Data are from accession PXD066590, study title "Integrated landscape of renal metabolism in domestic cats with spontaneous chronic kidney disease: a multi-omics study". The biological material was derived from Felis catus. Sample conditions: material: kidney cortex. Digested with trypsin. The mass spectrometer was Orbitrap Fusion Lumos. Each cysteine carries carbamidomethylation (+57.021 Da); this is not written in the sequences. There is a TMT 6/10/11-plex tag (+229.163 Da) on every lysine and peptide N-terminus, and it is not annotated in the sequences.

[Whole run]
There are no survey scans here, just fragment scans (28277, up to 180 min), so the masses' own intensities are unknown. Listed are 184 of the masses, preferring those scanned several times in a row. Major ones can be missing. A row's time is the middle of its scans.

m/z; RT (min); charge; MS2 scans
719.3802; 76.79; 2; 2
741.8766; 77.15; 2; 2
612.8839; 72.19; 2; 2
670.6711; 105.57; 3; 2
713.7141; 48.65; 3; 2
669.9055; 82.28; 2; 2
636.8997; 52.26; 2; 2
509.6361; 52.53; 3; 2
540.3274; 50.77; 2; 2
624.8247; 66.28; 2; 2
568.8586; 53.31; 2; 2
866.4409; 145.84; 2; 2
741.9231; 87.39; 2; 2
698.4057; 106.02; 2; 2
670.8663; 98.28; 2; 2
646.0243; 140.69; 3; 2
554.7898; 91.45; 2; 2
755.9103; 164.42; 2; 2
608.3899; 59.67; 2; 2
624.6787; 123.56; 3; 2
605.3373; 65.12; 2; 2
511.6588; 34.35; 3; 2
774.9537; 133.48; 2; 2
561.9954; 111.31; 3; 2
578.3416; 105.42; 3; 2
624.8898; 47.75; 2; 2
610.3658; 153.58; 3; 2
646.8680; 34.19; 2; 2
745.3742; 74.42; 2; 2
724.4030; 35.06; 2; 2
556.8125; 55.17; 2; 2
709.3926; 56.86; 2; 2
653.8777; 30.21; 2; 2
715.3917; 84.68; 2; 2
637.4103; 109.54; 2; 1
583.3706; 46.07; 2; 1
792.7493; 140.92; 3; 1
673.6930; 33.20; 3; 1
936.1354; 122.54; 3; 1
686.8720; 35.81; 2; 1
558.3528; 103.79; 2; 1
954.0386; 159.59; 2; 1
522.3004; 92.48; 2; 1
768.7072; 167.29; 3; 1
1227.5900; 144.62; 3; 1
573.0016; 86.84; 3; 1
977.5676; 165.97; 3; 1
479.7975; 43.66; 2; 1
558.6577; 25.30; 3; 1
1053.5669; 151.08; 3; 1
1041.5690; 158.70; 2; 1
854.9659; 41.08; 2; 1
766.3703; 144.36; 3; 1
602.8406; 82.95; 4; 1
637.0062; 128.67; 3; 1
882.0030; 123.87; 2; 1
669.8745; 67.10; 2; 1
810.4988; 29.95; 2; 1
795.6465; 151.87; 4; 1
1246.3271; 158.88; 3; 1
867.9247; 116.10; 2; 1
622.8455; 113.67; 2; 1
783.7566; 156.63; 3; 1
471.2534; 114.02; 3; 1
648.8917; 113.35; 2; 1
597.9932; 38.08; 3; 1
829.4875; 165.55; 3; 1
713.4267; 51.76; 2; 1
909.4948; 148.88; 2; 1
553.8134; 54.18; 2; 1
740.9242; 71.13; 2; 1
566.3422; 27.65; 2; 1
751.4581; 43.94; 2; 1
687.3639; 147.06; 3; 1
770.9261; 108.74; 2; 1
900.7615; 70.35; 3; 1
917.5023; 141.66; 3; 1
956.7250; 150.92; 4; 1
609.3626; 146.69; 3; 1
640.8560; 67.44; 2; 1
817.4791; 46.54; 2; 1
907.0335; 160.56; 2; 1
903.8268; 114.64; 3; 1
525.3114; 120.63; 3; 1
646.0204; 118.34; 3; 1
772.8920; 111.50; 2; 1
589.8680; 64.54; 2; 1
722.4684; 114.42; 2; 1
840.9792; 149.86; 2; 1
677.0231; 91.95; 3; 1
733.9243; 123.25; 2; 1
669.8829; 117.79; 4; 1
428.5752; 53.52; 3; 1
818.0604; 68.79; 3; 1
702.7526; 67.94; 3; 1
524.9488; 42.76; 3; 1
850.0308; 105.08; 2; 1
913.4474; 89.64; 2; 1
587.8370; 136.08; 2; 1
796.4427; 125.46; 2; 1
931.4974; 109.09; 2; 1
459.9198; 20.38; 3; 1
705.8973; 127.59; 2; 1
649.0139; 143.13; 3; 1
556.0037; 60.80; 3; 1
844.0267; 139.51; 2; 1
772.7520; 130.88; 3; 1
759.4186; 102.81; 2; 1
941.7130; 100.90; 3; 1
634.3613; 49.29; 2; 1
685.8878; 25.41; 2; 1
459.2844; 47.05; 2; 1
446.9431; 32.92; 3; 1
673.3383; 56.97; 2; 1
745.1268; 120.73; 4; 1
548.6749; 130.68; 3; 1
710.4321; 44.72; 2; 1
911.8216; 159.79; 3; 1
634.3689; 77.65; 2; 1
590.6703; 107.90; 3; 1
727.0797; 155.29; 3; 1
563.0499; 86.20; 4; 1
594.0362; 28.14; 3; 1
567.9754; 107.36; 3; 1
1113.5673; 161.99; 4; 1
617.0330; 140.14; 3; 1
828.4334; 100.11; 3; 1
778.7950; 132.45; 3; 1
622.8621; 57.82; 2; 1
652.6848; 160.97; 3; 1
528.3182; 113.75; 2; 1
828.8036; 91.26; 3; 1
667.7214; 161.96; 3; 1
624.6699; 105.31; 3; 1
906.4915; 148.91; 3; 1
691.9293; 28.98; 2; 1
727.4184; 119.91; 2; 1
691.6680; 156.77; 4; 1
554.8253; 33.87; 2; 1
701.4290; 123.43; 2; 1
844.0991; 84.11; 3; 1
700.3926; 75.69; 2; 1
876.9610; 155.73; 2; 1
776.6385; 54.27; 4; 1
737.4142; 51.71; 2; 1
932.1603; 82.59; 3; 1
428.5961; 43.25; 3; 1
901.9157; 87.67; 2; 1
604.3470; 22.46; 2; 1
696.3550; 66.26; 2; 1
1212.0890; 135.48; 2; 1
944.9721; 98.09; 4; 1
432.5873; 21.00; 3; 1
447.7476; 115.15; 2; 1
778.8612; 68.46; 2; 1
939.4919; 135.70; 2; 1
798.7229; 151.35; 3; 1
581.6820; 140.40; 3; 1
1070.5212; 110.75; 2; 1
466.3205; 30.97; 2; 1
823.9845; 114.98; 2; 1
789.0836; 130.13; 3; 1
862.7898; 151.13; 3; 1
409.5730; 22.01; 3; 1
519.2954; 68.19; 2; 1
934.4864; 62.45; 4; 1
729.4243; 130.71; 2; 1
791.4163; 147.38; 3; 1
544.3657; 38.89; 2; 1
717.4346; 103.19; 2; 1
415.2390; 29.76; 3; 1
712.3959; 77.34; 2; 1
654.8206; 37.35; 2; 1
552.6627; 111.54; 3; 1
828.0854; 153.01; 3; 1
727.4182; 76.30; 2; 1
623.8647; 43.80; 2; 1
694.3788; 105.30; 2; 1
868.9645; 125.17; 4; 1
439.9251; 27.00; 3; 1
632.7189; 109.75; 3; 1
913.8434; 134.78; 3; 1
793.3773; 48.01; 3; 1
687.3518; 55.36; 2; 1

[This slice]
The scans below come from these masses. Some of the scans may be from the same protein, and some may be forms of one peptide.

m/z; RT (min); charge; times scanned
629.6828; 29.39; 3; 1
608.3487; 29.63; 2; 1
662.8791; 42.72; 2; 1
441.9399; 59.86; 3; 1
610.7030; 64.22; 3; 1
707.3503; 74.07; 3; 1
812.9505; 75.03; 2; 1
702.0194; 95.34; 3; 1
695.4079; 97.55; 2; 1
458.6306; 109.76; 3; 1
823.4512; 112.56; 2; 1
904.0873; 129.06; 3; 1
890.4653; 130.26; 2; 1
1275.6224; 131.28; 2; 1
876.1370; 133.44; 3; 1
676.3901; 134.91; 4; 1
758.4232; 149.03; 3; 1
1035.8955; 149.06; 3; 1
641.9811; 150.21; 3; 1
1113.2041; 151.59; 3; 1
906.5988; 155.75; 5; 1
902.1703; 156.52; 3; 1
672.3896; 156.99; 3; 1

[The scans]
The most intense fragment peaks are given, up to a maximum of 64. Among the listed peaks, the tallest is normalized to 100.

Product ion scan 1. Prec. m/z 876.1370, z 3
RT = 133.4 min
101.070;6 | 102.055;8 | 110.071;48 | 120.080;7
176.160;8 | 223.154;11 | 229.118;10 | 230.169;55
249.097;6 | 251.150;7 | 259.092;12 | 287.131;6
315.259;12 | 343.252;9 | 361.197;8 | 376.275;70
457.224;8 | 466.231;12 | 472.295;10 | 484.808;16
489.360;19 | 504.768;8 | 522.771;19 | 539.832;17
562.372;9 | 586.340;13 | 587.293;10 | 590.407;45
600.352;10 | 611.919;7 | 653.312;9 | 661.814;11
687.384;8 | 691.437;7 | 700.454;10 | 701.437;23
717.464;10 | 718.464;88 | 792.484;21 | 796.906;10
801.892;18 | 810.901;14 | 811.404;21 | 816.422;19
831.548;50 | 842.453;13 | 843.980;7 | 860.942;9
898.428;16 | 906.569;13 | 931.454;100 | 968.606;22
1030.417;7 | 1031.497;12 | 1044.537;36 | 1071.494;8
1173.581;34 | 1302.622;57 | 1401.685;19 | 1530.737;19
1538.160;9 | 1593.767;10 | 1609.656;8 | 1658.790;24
Peak labels: 376.275 is y1 +K, 489.360 is y2 +I, 590.407 is y3 +T, 718.464 is y4 +Q, 831.548 is y5 +I, 968.606 is y6 +H, 484.808 is y6++, 343.252 is b1 +L, 472.295 is b2 +E, 586.340 is b3 +N, 687.384 is b4 +T, 816.422 is b5 +E, 931.454 is b6 +D, 1044.537 is b7 +I, 1173.581 is b8 +E, 1302.622 is b9 +E, 1401.685 is b10 +V, 1530.737 is b11 +E, 1658.790 is b12 +Q, 898.428 is b13++ +H, 700.454 is y4-H2O, 701.437 is y4-NH3, 539.832 is y7-H2O++, 315.259 is a1, 223.154 is internal-HI-CO, 229.118 is internal-DI, 251.150 is internal-HI, 259.092 is internal-EE, 101.070 is imm. Q, 102.055 is imm. E, 110.071 is imm. H, 230.169 is cleaved tag
Call: LENTEDIEEVEQHIQTIK (prob. 99%)

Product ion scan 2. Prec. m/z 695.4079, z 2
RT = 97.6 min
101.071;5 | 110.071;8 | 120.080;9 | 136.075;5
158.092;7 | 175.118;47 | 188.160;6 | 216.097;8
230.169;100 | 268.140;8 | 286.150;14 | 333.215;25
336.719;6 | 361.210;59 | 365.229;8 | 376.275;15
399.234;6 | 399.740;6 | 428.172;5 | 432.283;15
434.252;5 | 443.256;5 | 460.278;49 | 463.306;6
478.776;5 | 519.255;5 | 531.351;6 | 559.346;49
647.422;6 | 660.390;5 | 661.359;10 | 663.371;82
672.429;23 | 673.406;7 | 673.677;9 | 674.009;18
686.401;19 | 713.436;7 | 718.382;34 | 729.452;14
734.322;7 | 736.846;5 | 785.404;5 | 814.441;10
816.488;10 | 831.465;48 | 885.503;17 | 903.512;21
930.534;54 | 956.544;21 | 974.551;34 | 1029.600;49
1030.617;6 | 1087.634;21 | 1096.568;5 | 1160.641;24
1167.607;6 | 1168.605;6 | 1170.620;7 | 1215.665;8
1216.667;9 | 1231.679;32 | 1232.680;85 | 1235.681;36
Peak labels: 175.118 is y1 +R, 661.359 is y6, 718.382 is y7 +G, 831.465 is y8 +L, 930.534 is y9 +V, 1029.600 is y10 +V, 361.210 is b1 +M, 460.278 is b2 +V, 559.346 is b3 +V, 672.429 is b4 +L, 729.452 is b5 +G, 816.488 is b6 +S, 903.512 is b7 +S, 974.551 is b8 +A, 1087.634 is b9 +L, 158.092 is y1-NH3, 286.150 is y2-NH3, 399.234 is y3-NH3, 814.441 is y8-NH3, 885.503 is b7-H2O, 956.544 is b8-H2O, 333.215 is a1, 432.283 is a2, 531.351 is a3, 686.401 is prec-H2O++, 101.071 is imm. Q, 230.169 is cleaved tag
Call: MVVLGSSALQR (prob. 99%)

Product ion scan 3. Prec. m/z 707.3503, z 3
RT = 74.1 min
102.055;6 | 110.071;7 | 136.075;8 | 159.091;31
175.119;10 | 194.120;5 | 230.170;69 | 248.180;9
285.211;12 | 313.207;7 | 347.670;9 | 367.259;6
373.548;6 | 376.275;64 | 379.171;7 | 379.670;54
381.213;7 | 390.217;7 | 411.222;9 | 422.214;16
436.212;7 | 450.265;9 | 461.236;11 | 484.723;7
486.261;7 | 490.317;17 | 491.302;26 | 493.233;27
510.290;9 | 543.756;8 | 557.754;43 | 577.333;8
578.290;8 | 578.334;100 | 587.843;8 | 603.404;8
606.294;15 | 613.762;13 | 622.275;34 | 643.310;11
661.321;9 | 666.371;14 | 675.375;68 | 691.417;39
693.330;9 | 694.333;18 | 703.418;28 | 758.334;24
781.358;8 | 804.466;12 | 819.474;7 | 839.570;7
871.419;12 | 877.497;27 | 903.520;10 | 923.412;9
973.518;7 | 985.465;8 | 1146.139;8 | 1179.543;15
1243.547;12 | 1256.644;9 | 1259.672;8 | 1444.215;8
Peak labels: 376.275 is y1 +K, 491.302 is y2 +D, 578.334 is y3 +S, 691.417 is y4 +I, 877.497 is y5 +W, 643.310 is b3 +M[+15.9949]HE, 758.334 is b4 +D, 379.670 is b4++, 871.419 is b5 +I, 436.212 is b5++, 985.465 is b6 +N, 493.233 is b6++, 557.754 is b7++ +E, 1243.547 is b8 +E, 622.275 is b8++, 450.265 is b2-CH4SO, 694.333 is b4-CH4SO, 484.723 is b6-NH3++, 1179.543 is b8-CH4SO, 613.762 is b8-NH3++, 102.055 is imm. E, 110.071 is imm. H, 159.091 is imm. W, 230.170 is cleaved tag
Call: M[+15.9949]HEDINEEWISDK (prob. 99%)

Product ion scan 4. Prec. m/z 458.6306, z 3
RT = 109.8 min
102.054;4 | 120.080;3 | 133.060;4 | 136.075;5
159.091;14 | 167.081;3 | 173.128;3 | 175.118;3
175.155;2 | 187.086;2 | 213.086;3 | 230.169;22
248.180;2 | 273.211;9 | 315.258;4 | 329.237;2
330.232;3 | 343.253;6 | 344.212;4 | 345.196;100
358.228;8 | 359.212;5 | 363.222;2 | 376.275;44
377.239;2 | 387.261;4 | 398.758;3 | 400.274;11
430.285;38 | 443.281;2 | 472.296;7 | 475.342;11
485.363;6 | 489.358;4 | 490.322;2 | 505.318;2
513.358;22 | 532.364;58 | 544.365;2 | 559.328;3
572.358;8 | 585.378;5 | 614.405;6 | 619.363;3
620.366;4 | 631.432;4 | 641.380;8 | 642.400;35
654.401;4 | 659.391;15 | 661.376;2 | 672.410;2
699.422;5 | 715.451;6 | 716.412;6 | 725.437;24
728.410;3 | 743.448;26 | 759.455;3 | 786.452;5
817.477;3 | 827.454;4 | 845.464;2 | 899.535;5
Peak labels: 376.275 is y1 +K, 475.342 is y2 +V, 532.364 is y3 +G, 631.432 is y4 +V, 343.253 is b1 +L, 400.274 is b2 +G, 513.358 is b3 +L, 642.400 is b4 +E, 743.448 is b5 +T, 899.535 is b7 +VG, 614.405 is y4-NH3, 715.451 is y5-NH3, 358.228 is y5-NH3++, 725.437 is b5-H2O, 315.258 is a1, 485.363 is a3, 102.054 is imm. E, 230.169 is cleaved tag
Call: LGLETVGVK (prob. 99%)

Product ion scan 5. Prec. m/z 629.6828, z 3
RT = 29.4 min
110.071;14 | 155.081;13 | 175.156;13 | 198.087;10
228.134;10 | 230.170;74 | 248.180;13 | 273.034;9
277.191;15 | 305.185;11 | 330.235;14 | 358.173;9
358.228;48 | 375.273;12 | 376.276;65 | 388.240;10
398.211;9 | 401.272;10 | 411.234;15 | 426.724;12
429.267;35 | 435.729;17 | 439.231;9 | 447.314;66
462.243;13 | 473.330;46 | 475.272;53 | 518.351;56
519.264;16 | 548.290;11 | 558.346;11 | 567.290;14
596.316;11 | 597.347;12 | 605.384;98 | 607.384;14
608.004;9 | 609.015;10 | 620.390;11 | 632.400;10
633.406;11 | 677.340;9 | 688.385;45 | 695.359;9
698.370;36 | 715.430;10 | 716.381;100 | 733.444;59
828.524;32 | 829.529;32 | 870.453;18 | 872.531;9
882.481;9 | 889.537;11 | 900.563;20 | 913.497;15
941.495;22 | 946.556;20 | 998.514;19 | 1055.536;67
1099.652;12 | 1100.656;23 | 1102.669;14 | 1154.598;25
Peak labels: 376.276 is y1 +K, 447.314 is y2 +A, 518.351 is y3 +A, 605.384 is y4 +S, 733.444 is y5 +Q, 889.537 is y7 +GV, 946.556 is y8 +G, 388.240 is b2 +TG, 475.272 is b3 +S, 716.381 is b6 +PGS, 870.453 is b8 +PG, 941.495 is b9 +A, 998.514 is b10 +G, 1055.536 is b11 +G, 1154.598 is b12 +V, 715.430 is y5-H2O, 698.370 is b6-H2O, 688.385 is a6, 913.497 is a9, 155.081 is internal-PG, 228.134 is internal-VQ, 358.173 is internal-QSAA, 439.231 is internal-PGAGGV, 230.170 is cleaved tag
Call: TGSPGSPGAGGVQSAAK (prob. 99%)

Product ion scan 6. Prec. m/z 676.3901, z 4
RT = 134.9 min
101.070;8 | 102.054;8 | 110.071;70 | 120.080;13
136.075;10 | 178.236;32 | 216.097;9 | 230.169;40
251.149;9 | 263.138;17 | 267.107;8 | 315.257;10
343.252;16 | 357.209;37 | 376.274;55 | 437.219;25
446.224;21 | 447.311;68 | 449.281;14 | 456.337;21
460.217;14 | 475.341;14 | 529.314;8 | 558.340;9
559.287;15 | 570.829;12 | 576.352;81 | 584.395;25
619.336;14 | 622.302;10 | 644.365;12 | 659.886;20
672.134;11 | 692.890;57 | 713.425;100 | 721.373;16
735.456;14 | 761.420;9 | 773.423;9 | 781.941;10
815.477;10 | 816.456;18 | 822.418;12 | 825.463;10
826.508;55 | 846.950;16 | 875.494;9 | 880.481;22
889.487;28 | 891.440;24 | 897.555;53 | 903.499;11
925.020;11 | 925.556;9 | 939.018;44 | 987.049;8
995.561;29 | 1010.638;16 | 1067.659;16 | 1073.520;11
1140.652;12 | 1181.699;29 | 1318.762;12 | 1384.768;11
Peak labels: 376.274 is y1 +K, 447.311 is y2 +A, 576.352 is y3 +E, 357.209 is y4++ +H, 925.556 is y6 +VL, 1140.652 is y8 +SQ, 570.829 is y8++, 644.365 is y9++ +F, 1384.768 is y10 +P, 692.890 is y10++, 761.420 is y11++ +H, 846.950 is y13++ +GN, 903.499 is y14++ +L, 343.252 is b1 +I, 456.337 is b2 +L, 584.395 is b3 +Q, 826.508 is b5 +EI, 897.555 is b6 +A, 1010.638 is b7 +L, 1067.659 is b8 +G, 1181.699 is b9 +N, 1318.762 is b10 +H, 659.886 is b10++, 781.941 is b12++ +PF, 825.463 is b13++ +S, 889.487 is b14++ +Q, 939.018 is b15++ +V, 995.561 is b16++ +L, 558.340 is y3-H2O, 773.423 is b12-NH3++, 816.456 is b13-H2O++, 880.481 is b14-H2O++, 987.049 is b16-NH3++, 315.257 is a1, 672.134 is prec-NH3++++, 216.097 is internal-SQ, 251.149 is internal-LH, 267.107 is internal-HE, 460.217 is internal-PFSQ, 559.287 is internal-PFSQV, 101.070 is imm. Q, 102.054 is imm. E, 110.071 is imm. H, 120.080 is imm. F, 230.169 is cleaved tag
Call: ILQEIALGNHPFSQVLHEAK (prob. 99%)

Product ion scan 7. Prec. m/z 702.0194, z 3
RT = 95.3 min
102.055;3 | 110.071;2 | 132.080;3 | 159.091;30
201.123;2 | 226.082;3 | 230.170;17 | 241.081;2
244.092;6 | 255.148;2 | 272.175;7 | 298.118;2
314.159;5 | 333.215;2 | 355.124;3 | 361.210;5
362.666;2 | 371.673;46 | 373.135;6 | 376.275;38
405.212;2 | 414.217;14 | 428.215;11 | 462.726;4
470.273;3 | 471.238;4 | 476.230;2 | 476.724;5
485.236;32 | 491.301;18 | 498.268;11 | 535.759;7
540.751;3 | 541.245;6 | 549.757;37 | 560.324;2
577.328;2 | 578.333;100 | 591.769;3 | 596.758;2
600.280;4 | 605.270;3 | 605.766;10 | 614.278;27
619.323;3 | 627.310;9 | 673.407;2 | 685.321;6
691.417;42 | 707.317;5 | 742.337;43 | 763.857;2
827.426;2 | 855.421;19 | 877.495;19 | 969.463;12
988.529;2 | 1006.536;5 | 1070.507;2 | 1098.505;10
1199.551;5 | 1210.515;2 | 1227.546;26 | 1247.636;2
Compared with scan 3, this peptide measures about 15.99 Da lighter. Shared peaks include that scan's y1, y2, y3, y4 and y5. Shifted by that mass, divided by the ion's charge: that scan's b3 to 627.310, b4 to 742.337, b4++ to 371.673, b5 to 855.421, b5++ to 428.215.
Peak labels: 376.275 is y1 +K, 491.301 is y2 +D, 578.333 is y3 +S, 691.417 is y4 +I, 877.495 is y5 +W, 1006.536 is y6 +E, 361.210 is b1 +M, 498.268 is b2 +H, 627.310 is b3 +E, 314.159 is b3++, 742.337 is b4 +D, 371.673 is b4++, 855.421 is b5 +I, 428.215 is b5++, 969.463 is b6 +N, 485.236 is b6++, 1098.505 is b7 +E, 549.757 is b7++, 1227.546 is b8 +E, 614.278 is b8++, 707.317 is b9++ +W, 763.857 is b10++ +I, 560.324 is y3-H2O, 673.407 is y4-H2O, 988.529 is y6-H2O, 362.666 is b4-H2O++, 476.230 is b6-H2O++, 476.724 is b6-NH3++, 540.751 is b7-H2O++, 541.245 is b7-NH3++, 1210.515 is b8-NH3, 605.270 is b8-H2O++, 605.766 is b8-NH3++, 333.215 is a1, 470.273 is a2, 827.426 is a5, 1070.507 is a7, 1199.551 is a8, 201.123 is internal-IS, 226.082 is internal-NE-H2O, 244.092 is internal-NE, 355.124 is internal-NEE-H2O, 373.135 is internal-NEE, 102.055 is imm. E, 110.071 is imm. H, 159.091 is imm. W, 230.170 is cleaved tag
Call: MHEDINEEWISDK (prob. 99%)

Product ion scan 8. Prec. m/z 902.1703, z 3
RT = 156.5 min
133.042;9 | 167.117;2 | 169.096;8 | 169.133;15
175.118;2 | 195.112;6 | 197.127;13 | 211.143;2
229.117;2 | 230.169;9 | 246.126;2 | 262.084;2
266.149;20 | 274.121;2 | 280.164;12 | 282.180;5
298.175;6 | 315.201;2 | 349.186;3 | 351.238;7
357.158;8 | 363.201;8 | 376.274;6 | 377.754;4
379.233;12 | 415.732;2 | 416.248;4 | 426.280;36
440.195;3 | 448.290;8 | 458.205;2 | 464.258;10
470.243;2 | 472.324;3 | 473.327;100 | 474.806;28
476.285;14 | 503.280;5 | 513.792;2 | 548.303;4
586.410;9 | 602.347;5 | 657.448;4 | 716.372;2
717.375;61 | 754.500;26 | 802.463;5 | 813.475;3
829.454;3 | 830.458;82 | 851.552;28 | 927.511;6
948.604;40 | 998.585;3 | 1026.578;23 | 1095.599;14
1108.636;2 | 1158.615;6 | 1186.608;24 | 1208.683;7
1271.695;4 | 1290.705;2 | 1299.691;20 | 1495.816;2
Peak labels: 376.274 is y1 +K, 473.327 is y2 +P, 586.410 is y3 +I, 657.448 is y4 +A, 754.500 is y5 +P, 377.754 is y5++, 851.552 is y6 +P, 426.280 is y6++, 948.604 is y7 +P, 474.806 is y7++, 1108.636 is y8 +C, 416.248 is b1 +W, 503.280 is b2 +S, 602.347 is b3 +V, 717.375 is b4 +D, 830.458 is b5 +L, 927.511 is b6 +P, 1026.578 is b7 +V, 1186.608 is b8 +C, 1299.691 is b9 +L, 1495.816 is b11 +PV, 802.463 is a5, 998.585 is a7, 1158.615 is a8, 1271.695 is a9, 167.117 is internal-PP-CO, 169.096 is internal-PA, 169.133 is internal-PV-CO, 195.112 is internal-PP, 197.127 is internal-PV, 211.143 is internal-LP, 229.117 is internal-DL, 246.126 is internal-CL-CO, 262.084 is internal-TC, 266.149 is internal-PPA, 274.121 is internal-CL, 280.164 is internal-PVT-H2O, 282.180 is internal-PAI, 298.175 is internal-PVT, 357.158 is internal-PVC, 363.201 is internal-PPPA, 379.233 is internal-PPAI, 458.205 is internal-PVTC, 470.243 is internal-LPVC, 476.285 is internal-PPPAI, 133.042 is imm. C(cam), 230.169 is cleaved tag
Call: WSVDLPVCLPVTCPPPAIPK (prob. 99%)

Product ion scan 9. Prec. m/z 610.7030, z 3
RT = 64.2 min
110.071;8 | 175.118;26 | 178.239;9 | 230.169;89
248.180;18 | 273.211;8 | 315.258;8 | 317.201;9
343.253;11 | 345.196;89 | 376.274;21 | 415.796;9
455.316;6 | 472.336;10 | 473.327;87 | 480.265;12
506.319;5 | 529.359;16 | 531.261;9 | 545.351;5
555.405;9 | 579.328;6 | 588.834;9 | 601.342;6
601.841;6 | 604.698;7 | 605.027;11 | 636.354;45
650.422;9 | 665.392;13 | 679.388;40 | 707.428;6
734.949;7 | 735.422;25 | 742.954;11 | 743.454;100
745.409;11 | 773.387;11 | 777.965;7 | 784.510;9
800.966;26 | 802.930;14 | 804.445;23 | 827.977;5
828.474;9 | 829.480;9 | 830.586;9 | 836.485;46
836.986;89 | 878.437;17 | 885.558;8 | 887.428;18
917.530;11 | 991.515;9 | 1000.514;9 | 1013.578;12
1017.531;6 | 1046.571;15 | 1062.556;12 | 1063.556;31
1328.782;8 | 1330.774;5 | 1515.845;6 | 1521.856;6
Peak labels: 376.274 is y1 +K, 473.327 is y2 +P, 830.586 is y3 +K, 415.796 is y3++, 472.336 is y4++ +I, 529.359 is y5++ +N, 650.422 is y7++ +LE, 743.454 is y9++ +GE, 345.196 is b1 +N[+0.9840], 531.261 is b3 +GE, 773.387 is b5 +LE, 887.428 is b6 +N, 1000.514 is b7 +I, 679.388 is b8++ +K, 455.316 is y2-H2O, 317.201 is a1, 604.698 is prec-H2O+++, 605.027 is prec-NH3+++, 230.169 is cleaved tag
Call: N[+0.9840]GELENIKPK (prob. 99%)

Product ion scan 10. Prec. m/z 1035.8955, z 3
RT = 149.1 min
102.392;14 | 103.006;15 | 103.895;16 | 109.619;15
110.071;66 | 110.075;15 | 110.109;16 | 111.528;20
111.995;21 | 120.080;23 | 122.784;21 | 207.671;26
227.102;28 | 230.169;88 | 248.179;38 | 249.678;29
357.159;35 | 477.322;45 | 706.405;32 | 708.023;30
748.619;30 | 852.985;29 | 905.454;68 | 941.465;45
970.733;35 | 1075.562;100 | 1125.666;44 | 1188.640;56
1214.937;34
Peak labels: 477.322 is y2 +TK, 1125.666 is y8, 905.454 is b6, 1075.562 is b8 +IG, 1188.640 is b9 +I, 941.465 is b15++, 357.159 is internal-PVC, 110.071 is imm. H, 120.080 is imm. F, 230.169 is cleaved tag
Call: MQLDSTIGIHPVCAEVFTTLSVTK (prob. 90%)

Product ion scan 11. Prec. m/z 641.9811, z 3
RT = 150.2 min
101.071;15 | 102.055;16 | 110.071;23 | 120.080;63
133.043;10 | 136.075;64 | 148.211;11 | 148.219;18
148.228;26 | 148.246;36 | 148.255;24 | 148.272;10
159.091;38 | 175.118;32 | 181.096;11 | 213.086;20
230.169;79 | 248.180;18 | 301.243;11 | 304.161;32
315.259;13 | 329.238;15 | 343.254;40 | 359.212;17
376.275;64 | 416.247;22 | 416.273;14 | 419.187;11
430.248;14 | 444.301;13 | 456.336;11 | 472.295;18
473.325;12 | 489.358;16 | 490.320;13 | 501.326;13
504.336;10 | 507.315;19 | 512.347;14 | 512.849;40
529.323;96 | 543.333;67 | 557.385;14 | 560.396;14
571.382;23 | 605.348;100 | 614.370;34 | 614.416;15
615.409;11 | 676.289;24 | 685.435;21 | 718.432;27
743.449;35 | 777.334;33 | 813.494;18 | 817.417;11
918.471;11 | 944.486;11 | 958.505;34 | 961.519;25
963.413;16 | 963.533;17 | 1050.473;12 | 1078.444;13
Peak labels: 175.118 is y1 +R, 304.161 is y2 +E, 419.187 is y3 +D, 676.289 is y5 +QE, 777.334 is y6 +T, 963.413 is y7 +W, 1078.444 is y8 +D, 343.254 is b1 +I, 490.320 is b2 +F, 605.348 is b3 +D, 718.432 is b4 +L, 961.519 is b6 +QD, 944.486 is b6-NH3, 315.259 is a1, 101.071 is imm. Q, 102.055 is imm. E, 120.080 is imm. F, 159.091 is imm. W, 230.169 is cleaved tag
Call: IFDLQDWTQEDER (prob. 99%)

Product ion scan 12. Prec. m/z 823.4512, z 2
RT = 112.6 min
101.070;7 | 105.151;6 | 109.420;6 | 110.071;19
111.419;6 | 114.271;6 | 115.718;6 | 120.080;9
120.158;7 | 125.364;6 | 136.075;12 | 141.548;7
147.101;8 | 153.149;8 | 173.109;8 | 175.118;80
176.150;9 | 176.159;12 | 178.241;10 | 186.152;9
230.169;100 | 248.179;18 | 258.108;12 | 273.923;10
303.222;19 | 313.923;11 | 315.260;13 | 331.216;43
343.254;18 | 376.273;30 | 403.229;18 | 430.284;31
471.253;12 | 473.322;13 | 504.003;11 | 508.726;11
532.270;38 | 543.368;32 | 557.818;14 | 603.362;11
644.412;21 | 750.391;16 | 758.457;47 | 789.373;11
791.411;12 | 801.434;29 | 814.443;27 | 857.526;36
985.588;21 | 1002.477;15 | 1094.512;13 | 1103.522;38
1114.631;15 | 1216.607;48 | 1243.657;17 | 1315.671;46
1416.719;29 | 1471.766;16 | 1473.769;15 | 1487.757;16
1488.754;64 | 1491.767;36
Peak labels: 175.118 is y1 +R, 403.229 is y3 +LD, 532.270 is y4 +E, 789.373 is y6 +QE, 1002.477 is y8 +NV, 1103.522 is y9 +T, 1216.607 is y10 +L, 1315.671 is y11 +V, 331.216 is b1 +T, 430.284 is b2 +V, 543.368 is b3 +L, 644.412 is b4 +T, 758.457 is b5 +N, 857.526 is b6 +V, 985.588 is b7 +Q, 1114.631 is b8 +E, 1243.657 is b9 +E, 1471.766 is b11 +LD, 303.222 is a1, 814.443 is prec-H2O++, 258.108 is internal-QE, 101.070 is imm. Q, 230.169 is cleaved tag
Call: TVLTNVQEELDR (prob. 99%)

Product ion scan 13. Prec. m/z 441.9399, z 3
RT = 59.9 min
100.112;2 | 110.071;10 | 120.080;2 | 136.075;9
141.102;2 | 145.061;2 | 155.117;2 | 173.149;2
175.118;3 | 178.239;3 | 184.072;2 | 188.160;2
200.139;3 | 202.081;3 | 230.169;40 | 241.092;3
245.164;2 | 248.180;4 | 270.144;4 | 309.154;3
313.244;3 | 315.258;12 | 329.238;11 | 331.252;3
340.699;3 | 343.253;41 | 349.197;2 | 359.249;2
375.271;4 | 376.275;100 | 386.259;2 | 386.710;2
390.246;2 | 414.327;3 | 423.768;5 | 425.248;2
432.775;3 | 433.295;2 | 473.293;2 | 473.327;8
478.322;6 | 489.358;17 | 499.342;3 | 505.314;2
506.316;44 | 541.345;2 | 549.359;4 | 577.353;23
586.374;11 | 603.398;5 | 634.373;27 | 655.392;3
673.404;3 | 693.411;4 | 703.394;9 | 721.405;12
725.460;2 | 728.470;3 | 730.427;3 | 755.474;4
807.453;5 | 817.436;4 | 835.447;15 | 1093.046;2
Peak labels: 376.275 is y1 +K, 489.358 is y2 +I, 603.398 is y3 +N, 343.253 is b1 +L, 506.316 is b2 +Y, 577.353 is b3 +A, 634.373 is b4 +G, 721.405 is b5 +S, 835.447 is b6 +N, 359.249 is y1-NH3, 586.374 is y3-NH3, 673.404 is y4-NH3, 730.427 is y5-NH3, 703.394 is b5-H2O, 817.436 is b6-H2O, 315.258 is a1, 478.322 is a2, 549.359 is a3, 693.411 is a5, 807.453 is a6, 145.061 is internal-GS, 184.072 is internal-SN-H2O, 202.081 is internal-SN, 136.075 is imm. Y, 230.169 is cleaved tag
Call: LYAGSNIK (prob. 99%)

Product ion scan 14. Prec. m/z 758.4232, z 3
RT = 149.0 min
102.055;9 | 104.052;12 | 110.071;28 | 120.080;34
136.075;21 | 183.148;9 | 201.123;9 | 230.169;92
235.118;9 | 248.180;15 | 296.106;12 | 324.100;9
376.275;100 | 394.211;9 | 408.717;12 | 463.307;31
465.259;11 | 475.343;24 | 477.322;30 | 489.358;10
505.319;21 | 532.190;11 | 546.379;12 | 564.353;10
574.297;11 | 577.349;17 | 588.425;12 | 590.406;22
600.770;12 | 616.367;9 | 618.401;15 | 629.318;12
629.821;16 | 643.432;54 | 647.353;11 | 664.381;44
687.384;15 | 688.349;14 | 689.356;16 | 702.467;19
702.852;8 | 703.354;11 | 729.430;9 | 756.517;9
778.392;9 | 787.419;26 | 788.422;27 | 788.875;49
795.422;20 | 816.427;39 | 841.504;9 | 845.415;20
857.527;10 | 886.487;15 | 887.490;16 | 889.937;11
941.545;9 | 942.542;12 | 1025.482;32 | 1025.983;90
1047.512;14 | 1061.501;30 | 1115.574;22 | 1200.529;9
Peak labels: 376.275 is y1 +K, 489.358 is y2 +L, 546.379 is y3 +G, 643.432 is y4 +P, 756.517 is y5 +L, 574.297 is b4, 687.384 is b5 +L, 816.427 is b6 +E, 1115.574 is b9 +LAD, 102.055 is imm. E, 230.169 is cleaved tag
Call: SEGALELADVSSELPGLK (prob. 99%)

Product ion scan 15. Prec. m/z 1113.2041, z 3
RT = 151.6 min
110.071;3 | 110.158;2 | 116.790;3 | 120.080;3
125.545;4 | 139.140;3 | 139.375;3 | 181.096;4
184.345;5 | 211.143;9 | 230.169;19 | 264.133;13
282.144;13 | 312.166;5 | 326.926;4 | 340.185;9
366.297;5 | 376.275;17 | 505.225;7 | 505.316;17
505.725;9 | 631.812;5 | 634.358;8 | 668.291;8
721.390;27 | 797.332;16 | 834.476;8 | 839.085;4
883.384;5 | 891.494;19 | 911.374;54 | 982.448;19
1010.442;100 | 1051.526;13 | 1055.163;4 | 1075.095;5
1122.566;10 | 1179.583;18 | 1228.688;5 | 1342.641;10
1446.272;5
Peak labels: 376.275 is y1 +K, 505.316 is y2 +E, 634.358 is y3 +E, 721.390 is y4 +S, 834.476 is y5 +L, 891.494 is y6 +G, 1051.526 is y7 +C, 1122.566 is y8 +A, 1179.583 is y9 +G, 1342.641 is y10 +Y, 505.225 is b2 +CD, 668.291 is b3 +Y, 797.332 is b4 +E, 911.374 is b5 +N, 1010.442 is b6 +V, 883.384 is a5, 982.448 is a6, 211.143 is internal-PL, 340.185 is internal-PLE, 120.080 is imm. F, 230.169 is cleaved tag
Call: CDYENVPTTVFTPLEYGACGLSEEK (prob. 99%)

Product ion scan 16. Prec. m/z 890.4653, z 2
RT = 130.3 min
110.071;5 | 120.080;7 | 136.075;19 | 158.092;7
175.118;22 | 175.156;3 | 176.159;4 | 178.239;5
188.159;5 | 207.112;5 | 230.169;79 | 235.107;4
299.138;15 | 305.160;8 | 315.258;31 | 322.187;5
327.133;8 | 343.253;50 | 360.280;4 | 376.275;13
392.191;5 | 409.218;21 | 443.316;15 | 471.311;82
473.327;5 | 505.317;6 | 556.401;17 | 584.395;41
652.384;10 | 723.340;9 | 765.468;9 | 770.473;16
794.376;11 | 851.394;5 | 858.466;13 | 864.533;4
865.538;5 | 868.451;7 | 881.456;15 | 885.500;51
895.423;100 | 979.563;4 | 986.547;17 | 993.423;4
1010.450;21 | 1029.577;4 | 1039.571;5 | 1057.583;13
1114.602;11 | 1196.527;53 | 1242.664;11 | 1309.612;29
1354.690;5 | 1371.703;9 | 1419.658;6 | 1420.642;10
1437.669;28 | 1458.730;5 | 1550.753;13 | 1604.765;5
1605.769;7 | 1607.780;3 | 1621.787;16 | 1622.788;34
Peak labels: 175.118 is y1 +R, 322.187 is y2 +F, 409.218 is y3 +S, 723.340 is y6 +GQE, 794.376 is y7 +A, 895.423 is y8 +T, 1010.450 is y9 +D, 1196.527 is y10 +W, 1309.612 is y11 +I, 1437.669 is y12 +Q, 343.253 is b1 +L, 471.311 is b2 +Q, 584.395 is b3 +I, 770.473 is b4 +W, 885.500 is b5 +D, 986.547 is b6 +T, 1057.583 is b7 +A, 1114.602 is b8 +G, 1242.664 is b9 +Q, 1371.703 is b10 +E, 1458.730 is b11 +S, 158.092 is y1-NH3, 305.160 is y2-NH3, 392.191 is y3-NH3, 993.423 is y9-NH3, 1419.658 is y12-H2O, 1420.642 is y12-NH3, 1039.571 is b7-H2O, 1354.690 is b10-NH3, 315.258 is a1, 443.316 is a2, 556.401 is a3, 881.456 is prec-H2O++, 207.112 is internal-SF-CO, 235.107 is internal-SF, 120.080 is imm. F, 230.169 is cleaved tag
Call: LQIWDTAGQESFR (prob. 99%)

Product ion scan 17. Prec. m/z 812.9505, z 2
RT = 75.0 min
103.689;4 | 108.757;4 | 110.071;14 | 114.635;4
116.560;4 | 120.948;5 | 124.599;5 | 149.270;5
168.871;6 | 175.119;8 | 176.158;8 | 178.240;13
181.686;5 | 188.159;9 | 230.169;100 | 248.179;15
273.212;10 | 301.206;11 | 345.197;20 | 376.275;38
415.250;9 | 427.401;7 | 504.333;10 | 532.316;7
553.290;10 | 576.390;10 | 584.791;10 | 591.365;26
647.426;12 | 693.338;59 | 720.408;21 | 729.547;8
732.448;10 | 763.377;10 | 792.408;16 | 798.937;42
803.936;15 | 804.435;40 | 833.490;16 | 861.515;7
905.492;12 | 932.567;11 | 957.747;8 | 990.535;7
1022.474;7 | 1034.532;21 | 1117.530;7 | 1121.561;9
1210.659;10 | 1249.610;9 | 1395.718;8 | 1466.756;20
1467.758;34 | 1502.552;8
Peak labels: 376.275 is y1 +K, 504.333 is y2 +Q, 591.365 is y3 +S, 720.408 is y4 +E, 833.490 is y5 +L, 932.567 is y6 +V, 1210.659 is y8 +YD, 301.206 is b1 +A, 415.250 is b2 +N, 693.338 is b4 +YD, 792.408 is b5 +V, 905.492 is b6 +L, 1034.532 is b7 +E, 1121.561 is b8 +S, 273.212 is a1, 803.936 is prec-H2O++, 804.435 is prec-NH3++, 230.169 is cleaved tag
Call: ANYDVLESQK (prob. 99%)

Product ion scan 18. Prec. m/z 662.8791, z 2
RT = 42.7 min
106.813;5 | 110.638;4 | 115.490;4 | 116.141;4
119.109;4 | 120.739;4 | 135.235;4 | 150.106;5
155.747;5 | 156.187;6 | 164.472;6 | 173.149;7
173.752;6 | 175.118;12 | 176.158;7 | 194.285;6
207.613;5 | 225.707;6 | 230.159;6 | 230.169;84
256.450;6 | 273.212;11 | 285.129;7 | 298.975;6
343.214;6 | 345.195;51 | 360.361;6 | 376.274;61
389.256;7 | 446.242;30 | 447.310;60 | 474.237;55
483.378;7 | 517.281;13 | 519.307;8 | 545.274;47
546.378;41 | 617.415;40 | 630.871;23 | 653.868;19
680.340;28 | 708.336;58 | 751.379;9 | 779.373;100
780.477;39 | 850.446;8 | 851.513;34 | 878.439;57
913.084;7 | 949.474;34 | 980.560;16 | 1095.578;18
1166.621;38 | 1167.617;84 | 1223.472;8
Peak labels: 376.274 is y1 +K, 447.310 is y2 +A, 546.378 is y3 +V, 617.415 is y4 +A, 780.477 is y5 +Y, 851.513 is y6 +A, 980.560 is y7 +E, 345.195 is b1 +D, 474.237 is b2 +E, 545.274 is b3 +A, 708.336 is b4 +Y, 779.373 is b5 +A, 878.439 is b6 +V, 949.474 is b7 +A, 446.242 is a2, 517.281 is a3, 680.340 is a4, 751.379 is a5, 850.446 is a6, 653.868 is prec-H2O++, 230.169 is cleaved tag
Call: DEAYAVAK (prob. 99%)

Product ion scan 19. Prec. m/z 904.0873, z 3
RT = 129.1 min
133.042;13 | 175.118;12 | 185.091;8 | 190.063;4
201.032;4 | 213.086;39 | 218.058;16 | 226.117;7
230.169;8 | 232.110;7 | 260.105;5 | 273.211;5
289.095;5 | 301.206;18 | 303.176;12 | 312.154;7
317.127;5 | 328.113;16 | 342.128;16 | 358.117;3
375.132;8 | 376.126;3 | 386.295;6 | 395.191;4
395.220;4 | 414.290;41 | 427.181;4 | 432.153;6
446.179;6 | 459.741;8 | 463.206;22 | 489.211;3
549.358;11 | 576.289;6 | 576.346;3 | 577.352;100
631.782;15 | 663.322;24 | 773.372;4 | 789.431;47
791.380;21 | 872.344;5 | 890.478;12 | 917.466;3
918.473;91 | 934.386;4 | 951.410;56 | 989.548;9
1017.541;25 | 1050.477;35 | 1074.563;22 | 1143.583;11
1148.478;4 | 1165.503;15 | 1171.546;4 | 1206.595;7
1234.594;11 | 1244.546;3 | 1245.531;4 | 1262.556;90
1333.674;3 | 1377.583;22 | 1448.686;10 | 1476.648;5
Peak labels: 175.118 is y1 +R, 303.176 is y3 +GA, 463.206 is y4 +C, 232.110 is y4++, 576.289 is y5 +I, 663.322 is y6 +S, 791.380 is y7 +Q, 951.410 is y8 +C, 1050.477 is y9 +V, 1165.503 is y10 +D, 1262.556 is y11 +P, 631.782 is y11++, 1377.583 is y12 +D, 1476.648 is y13 +V, 301.206 is b1 +A, 414.290 is b2 +L, 577.352 is b3 +Y, 789.431 is b5 +PD, 918.473 is b6 +E, 1017.541 is b7 +V, 1074.563 is b8 +G, 1234.594 is b9 +C, 1448.686 is b11 +VD, 446.179 is y4-NH3, 773.372 is y7-H2O, 934.386 is y8-NH3, 1148.478 is y10-NH3, 1244.546 is y11-H2O, 1245.531 is y11-NH3, 273.211 is a1, 386.295 is a2, 549.358 is a3, 890.478 is a6, 989.548 is a7, 1206.595 is a9, 185.091 is internal-PD-CO, 190.063 is internal-GC-CO, 213.086 is internal-PD, 218.058 is internal-GC, 260.105 is internal-CV, 289.095 is internal-CQ, 312.154 is internal-VDP, 317.127 is internal-VGC, 328.113 is internal-DPD, 342.128 is internal-PDE, 358.117 is internal-CQS-H2O, 375.132 is internal-CVD, 376.126 is internal-CQS, 427.181 is internal-VDPD, 432.153 is internal-GCVD, 489.211 is internal-CQSI, 133.042 is imm. C(cam), 230.169 is cleaved tag
Call: ALYPDEVGCVDPDVCQSICGAR (prob. 99%)

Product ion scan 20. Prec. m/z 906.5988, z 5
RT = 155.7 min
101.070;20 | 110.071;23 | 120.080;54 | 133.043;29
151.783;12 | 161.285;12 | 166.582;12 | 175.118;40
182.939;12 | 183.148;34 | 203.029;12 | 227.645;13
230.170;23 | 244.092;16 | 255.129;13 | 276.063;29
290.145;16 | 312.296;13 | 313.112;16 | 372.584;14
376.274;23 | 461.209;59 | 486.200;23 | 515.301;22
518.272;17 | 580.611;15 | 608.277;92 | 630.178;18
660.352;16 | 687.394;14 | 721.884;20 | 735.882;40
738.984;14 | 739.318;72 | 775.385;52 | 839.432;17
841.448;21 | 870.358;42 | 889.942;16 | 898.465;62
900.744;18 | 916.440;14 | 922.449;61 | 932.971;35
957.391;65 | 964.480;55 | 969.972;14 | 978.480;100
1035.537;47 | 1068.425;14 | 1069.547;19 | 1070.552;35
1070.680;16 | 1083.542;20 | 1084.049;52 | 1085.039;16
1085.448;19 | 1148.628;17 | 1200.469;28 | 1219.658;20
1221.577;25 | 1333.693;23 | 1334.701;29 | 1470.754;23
Peak labels: 175.118 is y1 +R, 290.145 is y2 +D, 461.209 is y4 +GN, 608.277 is y5 +F, 739.318 is y6 +M, 870.358 is y7 +M, 957.391 is y8 +S, 1085.448 is y9 +Q, 1200.469 is y10 +D, 515.301 is b3 +EGV, 775.385 is b5 +ME, 922.449 is b6 +F, 1035.537 is b7 +L, 1148.628 is b8 +L, 1219.658 is b9 +A, 1333.693 is b10 +N, 1470.754 is b11 +H, 735.882 is b11++, 898.465 is b14++ +PLD, 978.480 is b15++ +C, 1083.542 is b17++ +PI, 1068.425 is y9-NH3, 969.972 is b15-NH3++, 244.092 is internal-DQ, 276.063 is internal-DC, 486.200 is internal-PLDC, 101.070 is imm. Q, 110.071 is imm. H, 120.080 is imm. F, 133.043 is imm. C(cam), 230.170 is cleaved tag, 1084.049 is b17++ 13C, 1334.701 is b10 13C
Call: EGVMEFLLANHPLDCPICDQGGECDLQDQSMMFGNDR at M+1 (prob. 98%)

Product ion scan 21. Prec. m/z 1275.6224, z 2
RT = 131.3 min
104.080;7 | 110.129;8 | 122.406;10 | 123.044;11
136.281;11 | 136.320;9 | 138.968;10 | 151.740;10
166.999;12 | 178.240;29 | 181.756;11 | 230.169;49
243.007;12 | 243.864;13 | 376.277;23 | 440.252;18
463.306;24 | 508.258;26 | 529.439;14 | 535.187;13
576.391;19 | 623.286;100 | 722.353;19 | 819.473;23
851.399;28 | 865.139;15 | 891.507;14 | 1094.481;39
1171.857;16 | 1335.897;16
Peak labels: 376.277 is y1 +K, 463.306 is y2 +S, 576.391 is y3 +L, 819.473 is y5 +NE, 508.258 is b2 +YD, 623.286 is b3 +D, 722.353 is b4 +V, 851.399 is b5 +E, 1094.481 is b8 +GAN[+0.9840], 230.169 is cleaved tag
Call: YDDVEGAN[+0.9840]YFQQANELSK (prob. 90%)

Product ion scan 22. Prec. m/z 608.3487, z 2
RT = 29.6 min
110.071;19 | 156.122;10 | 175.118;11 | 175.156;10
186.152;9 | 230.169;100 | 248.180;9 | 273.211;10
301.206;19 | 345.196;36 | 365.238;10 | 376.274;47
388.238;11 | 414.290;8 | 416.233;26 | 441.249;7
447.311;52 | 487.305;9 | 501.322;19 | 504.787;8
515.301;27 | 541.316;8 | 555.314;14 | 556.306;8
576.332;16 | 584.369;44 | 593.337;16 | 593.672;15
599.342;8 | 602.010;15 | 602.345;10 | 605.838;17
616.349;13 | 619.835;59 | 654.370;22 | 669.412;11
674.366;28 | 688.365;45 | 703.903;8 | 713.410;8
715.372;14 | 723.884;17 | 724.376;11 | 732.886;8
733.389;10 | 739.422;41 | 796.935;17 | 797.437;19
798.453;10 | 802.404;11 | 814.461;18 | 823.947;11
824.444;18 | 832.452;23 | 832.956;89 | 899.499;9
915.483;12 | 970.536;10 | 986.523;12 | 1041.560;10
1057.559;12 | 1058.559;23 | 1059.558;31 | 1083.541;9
Peak labels: 175.118 is y1 +R, 715.372 is y7, 802.404 is y8 +S, 915.483 is y9 +L, 301.206 is b1 +A, 414.290 is b2 +L, 501.322 is b3 +S, 669.412 is b5 +PA, 798.453 is b6 +E, 899.499 is b7 +T, 970.536 is b8 +A, 273.211 is a1, 599.342 is prec-H2O++, 230.169 is cleaved tag
Call: ALSPAETAAR (prob. 90%)

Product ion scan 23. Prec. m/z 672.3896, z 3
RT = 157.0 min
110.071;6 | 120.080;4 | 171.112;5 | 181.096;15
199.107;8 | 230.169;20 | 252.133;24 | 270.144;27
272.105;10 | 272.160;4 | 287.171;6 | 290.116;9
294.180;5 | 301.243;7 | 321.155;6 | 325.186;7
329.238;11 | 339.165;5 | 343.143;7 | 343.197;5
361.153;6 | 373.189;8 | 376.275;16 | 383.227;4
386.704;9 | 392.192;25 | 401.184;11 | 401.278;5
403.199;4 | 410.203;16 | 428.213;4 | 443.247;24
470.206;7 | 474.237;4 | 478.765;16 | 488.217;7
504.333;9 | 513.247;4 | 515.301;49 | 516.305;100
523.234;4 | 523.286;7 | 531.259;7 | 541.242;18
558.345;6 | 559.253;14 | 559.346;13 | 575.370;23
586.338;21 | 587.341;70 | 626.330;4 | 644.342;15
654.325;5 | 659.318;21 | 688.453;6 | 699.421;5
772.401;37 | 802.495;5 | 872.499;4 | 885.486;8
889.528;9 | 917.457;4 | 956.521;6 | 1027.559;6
Peak labels: 376.275 is y1 +K, 504.333 is y2 +Q, 575.370 is y3 +A, 688.453 is y4 +I, 802.495 is y5 +N, 889.528 is y6 +S, 659.318 is b5, 772.401 is b6 +I, 885.486 is b7 +L, 956.521 is b8 +A, 1027.559 is b9 +A, 558.345 is y3-NH3, 872.499 is y6-NH3, 230.169 is cleaved tag
Call: N[+0.9840]DGAAILAAVSNIAQK (prob. 95%)

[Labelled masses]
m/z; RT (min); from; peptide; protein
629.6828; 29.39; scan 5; TGSPGSPGAGGVQSAAK; DYNC1LI2
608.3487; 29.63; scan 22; ALSPAETAAR; SLC5A9
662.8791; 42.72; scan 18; DEAYAVAK; SUCLA2
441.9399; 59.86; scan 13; LYAGSNIK; TXNRD1
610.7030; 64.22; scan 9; N[+0.9840]GELENIKPK; PAFAH1B2
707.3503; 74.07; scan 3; M[+15.9949]HEDINEEWISDK; NDUFS1
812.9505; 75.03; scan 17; ANYDVLESQK; 26S proteasome non-ATPase regulatory subunit 9 (A0ABI7Z3T4)
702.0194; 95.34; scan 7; MHEDINEEWISDK; NDUFS1
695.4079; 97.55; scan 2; MVVLGSSALQR; NDUFS1
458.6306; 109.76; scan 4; LGLETVGVK; TXNRD1
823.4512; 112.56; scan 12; TVLTNVQEELDR; DYNC1LI2
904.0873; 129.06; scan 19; ALYPDEVGCVDPDVCQSICGAR; SLC5A9
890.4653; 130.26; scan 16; LQIWDTAGQESFR; ATP5MC3
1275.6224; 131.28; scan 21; YDDVEGAN[+0.9840]YFQQANELSK; NDUFS1
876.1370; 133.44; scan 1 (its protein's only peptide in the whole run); LENTEDIEEVEQHIQTIK; LMBRD1 (rests on one peptide)
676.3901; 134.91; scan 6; ILQEIALGNHPFSQVLHEAK; NDUFS1
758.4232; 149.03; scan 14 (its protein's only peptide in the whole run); SEGALELADVSSELPGLK; KARS1 (rests on one peptide)
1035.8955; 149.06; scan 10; MQLDSTIGIHPVCAEVFTTLSVTK; TXNRD1
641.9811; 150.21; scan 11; IFDLQDWTQEDER; SUCLA2
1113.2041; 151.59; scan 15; CDYENVPTTVFTPLEYGACGLSEEK; TXNRD1
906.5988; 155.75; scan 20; EGVMEFLLANHPLDCPICDQGGECDLQDQSMMFGNDR at M+1; NDUFS1
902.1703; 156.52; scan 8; WSVDLPVCLPVTCPPPAIPK; APOH
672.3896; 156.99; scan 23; N[+0.9840]DGAAILAAVSNIAQK; NDUFS1

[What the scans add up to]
- Scans 2, 3, 6, 7, 20, 21 and 23: 6 peptides of NADH-ubiquinone oxidoreductase 75 kDa subunit, mitochondrial (NDUFS1, A0ABI7ZB33). These scans cover residues 78-114, 241-253, 415-434, 437-463 and 620-637 of its 691 residues.
- Scans 4, 10, 13 and 15: 4 peptides of Thioredoxin reductase 1, cytoplasmic (TXNRD1, A0ABI7XWG7). These scans cover residues 465-473, 522-554 and 628-651 of its 662 residues.
- Scans 5 and 12: 2 peptides of Dynein light intermediate chain (DYNC1LI2, A0ABI7W4X0). These scans cover residues 441-457 and 463-474 of its 628 residues.
- Scans 11 and 18: 2 peptides of Succinate--CoA ligase [ADP-forming] subunit beta, mitochondrial (SUCLA2, A0ABI7ZC75). These scans cover residues 85-92 and 292-304 of its 467 residues.
- Scans 19 and 22: 2 peptides of Solute carrier family 5 member 9 (SLC5A9, A0ABI7YG00). These scans cover residues 365-386 and 660-669 of its 705 residues.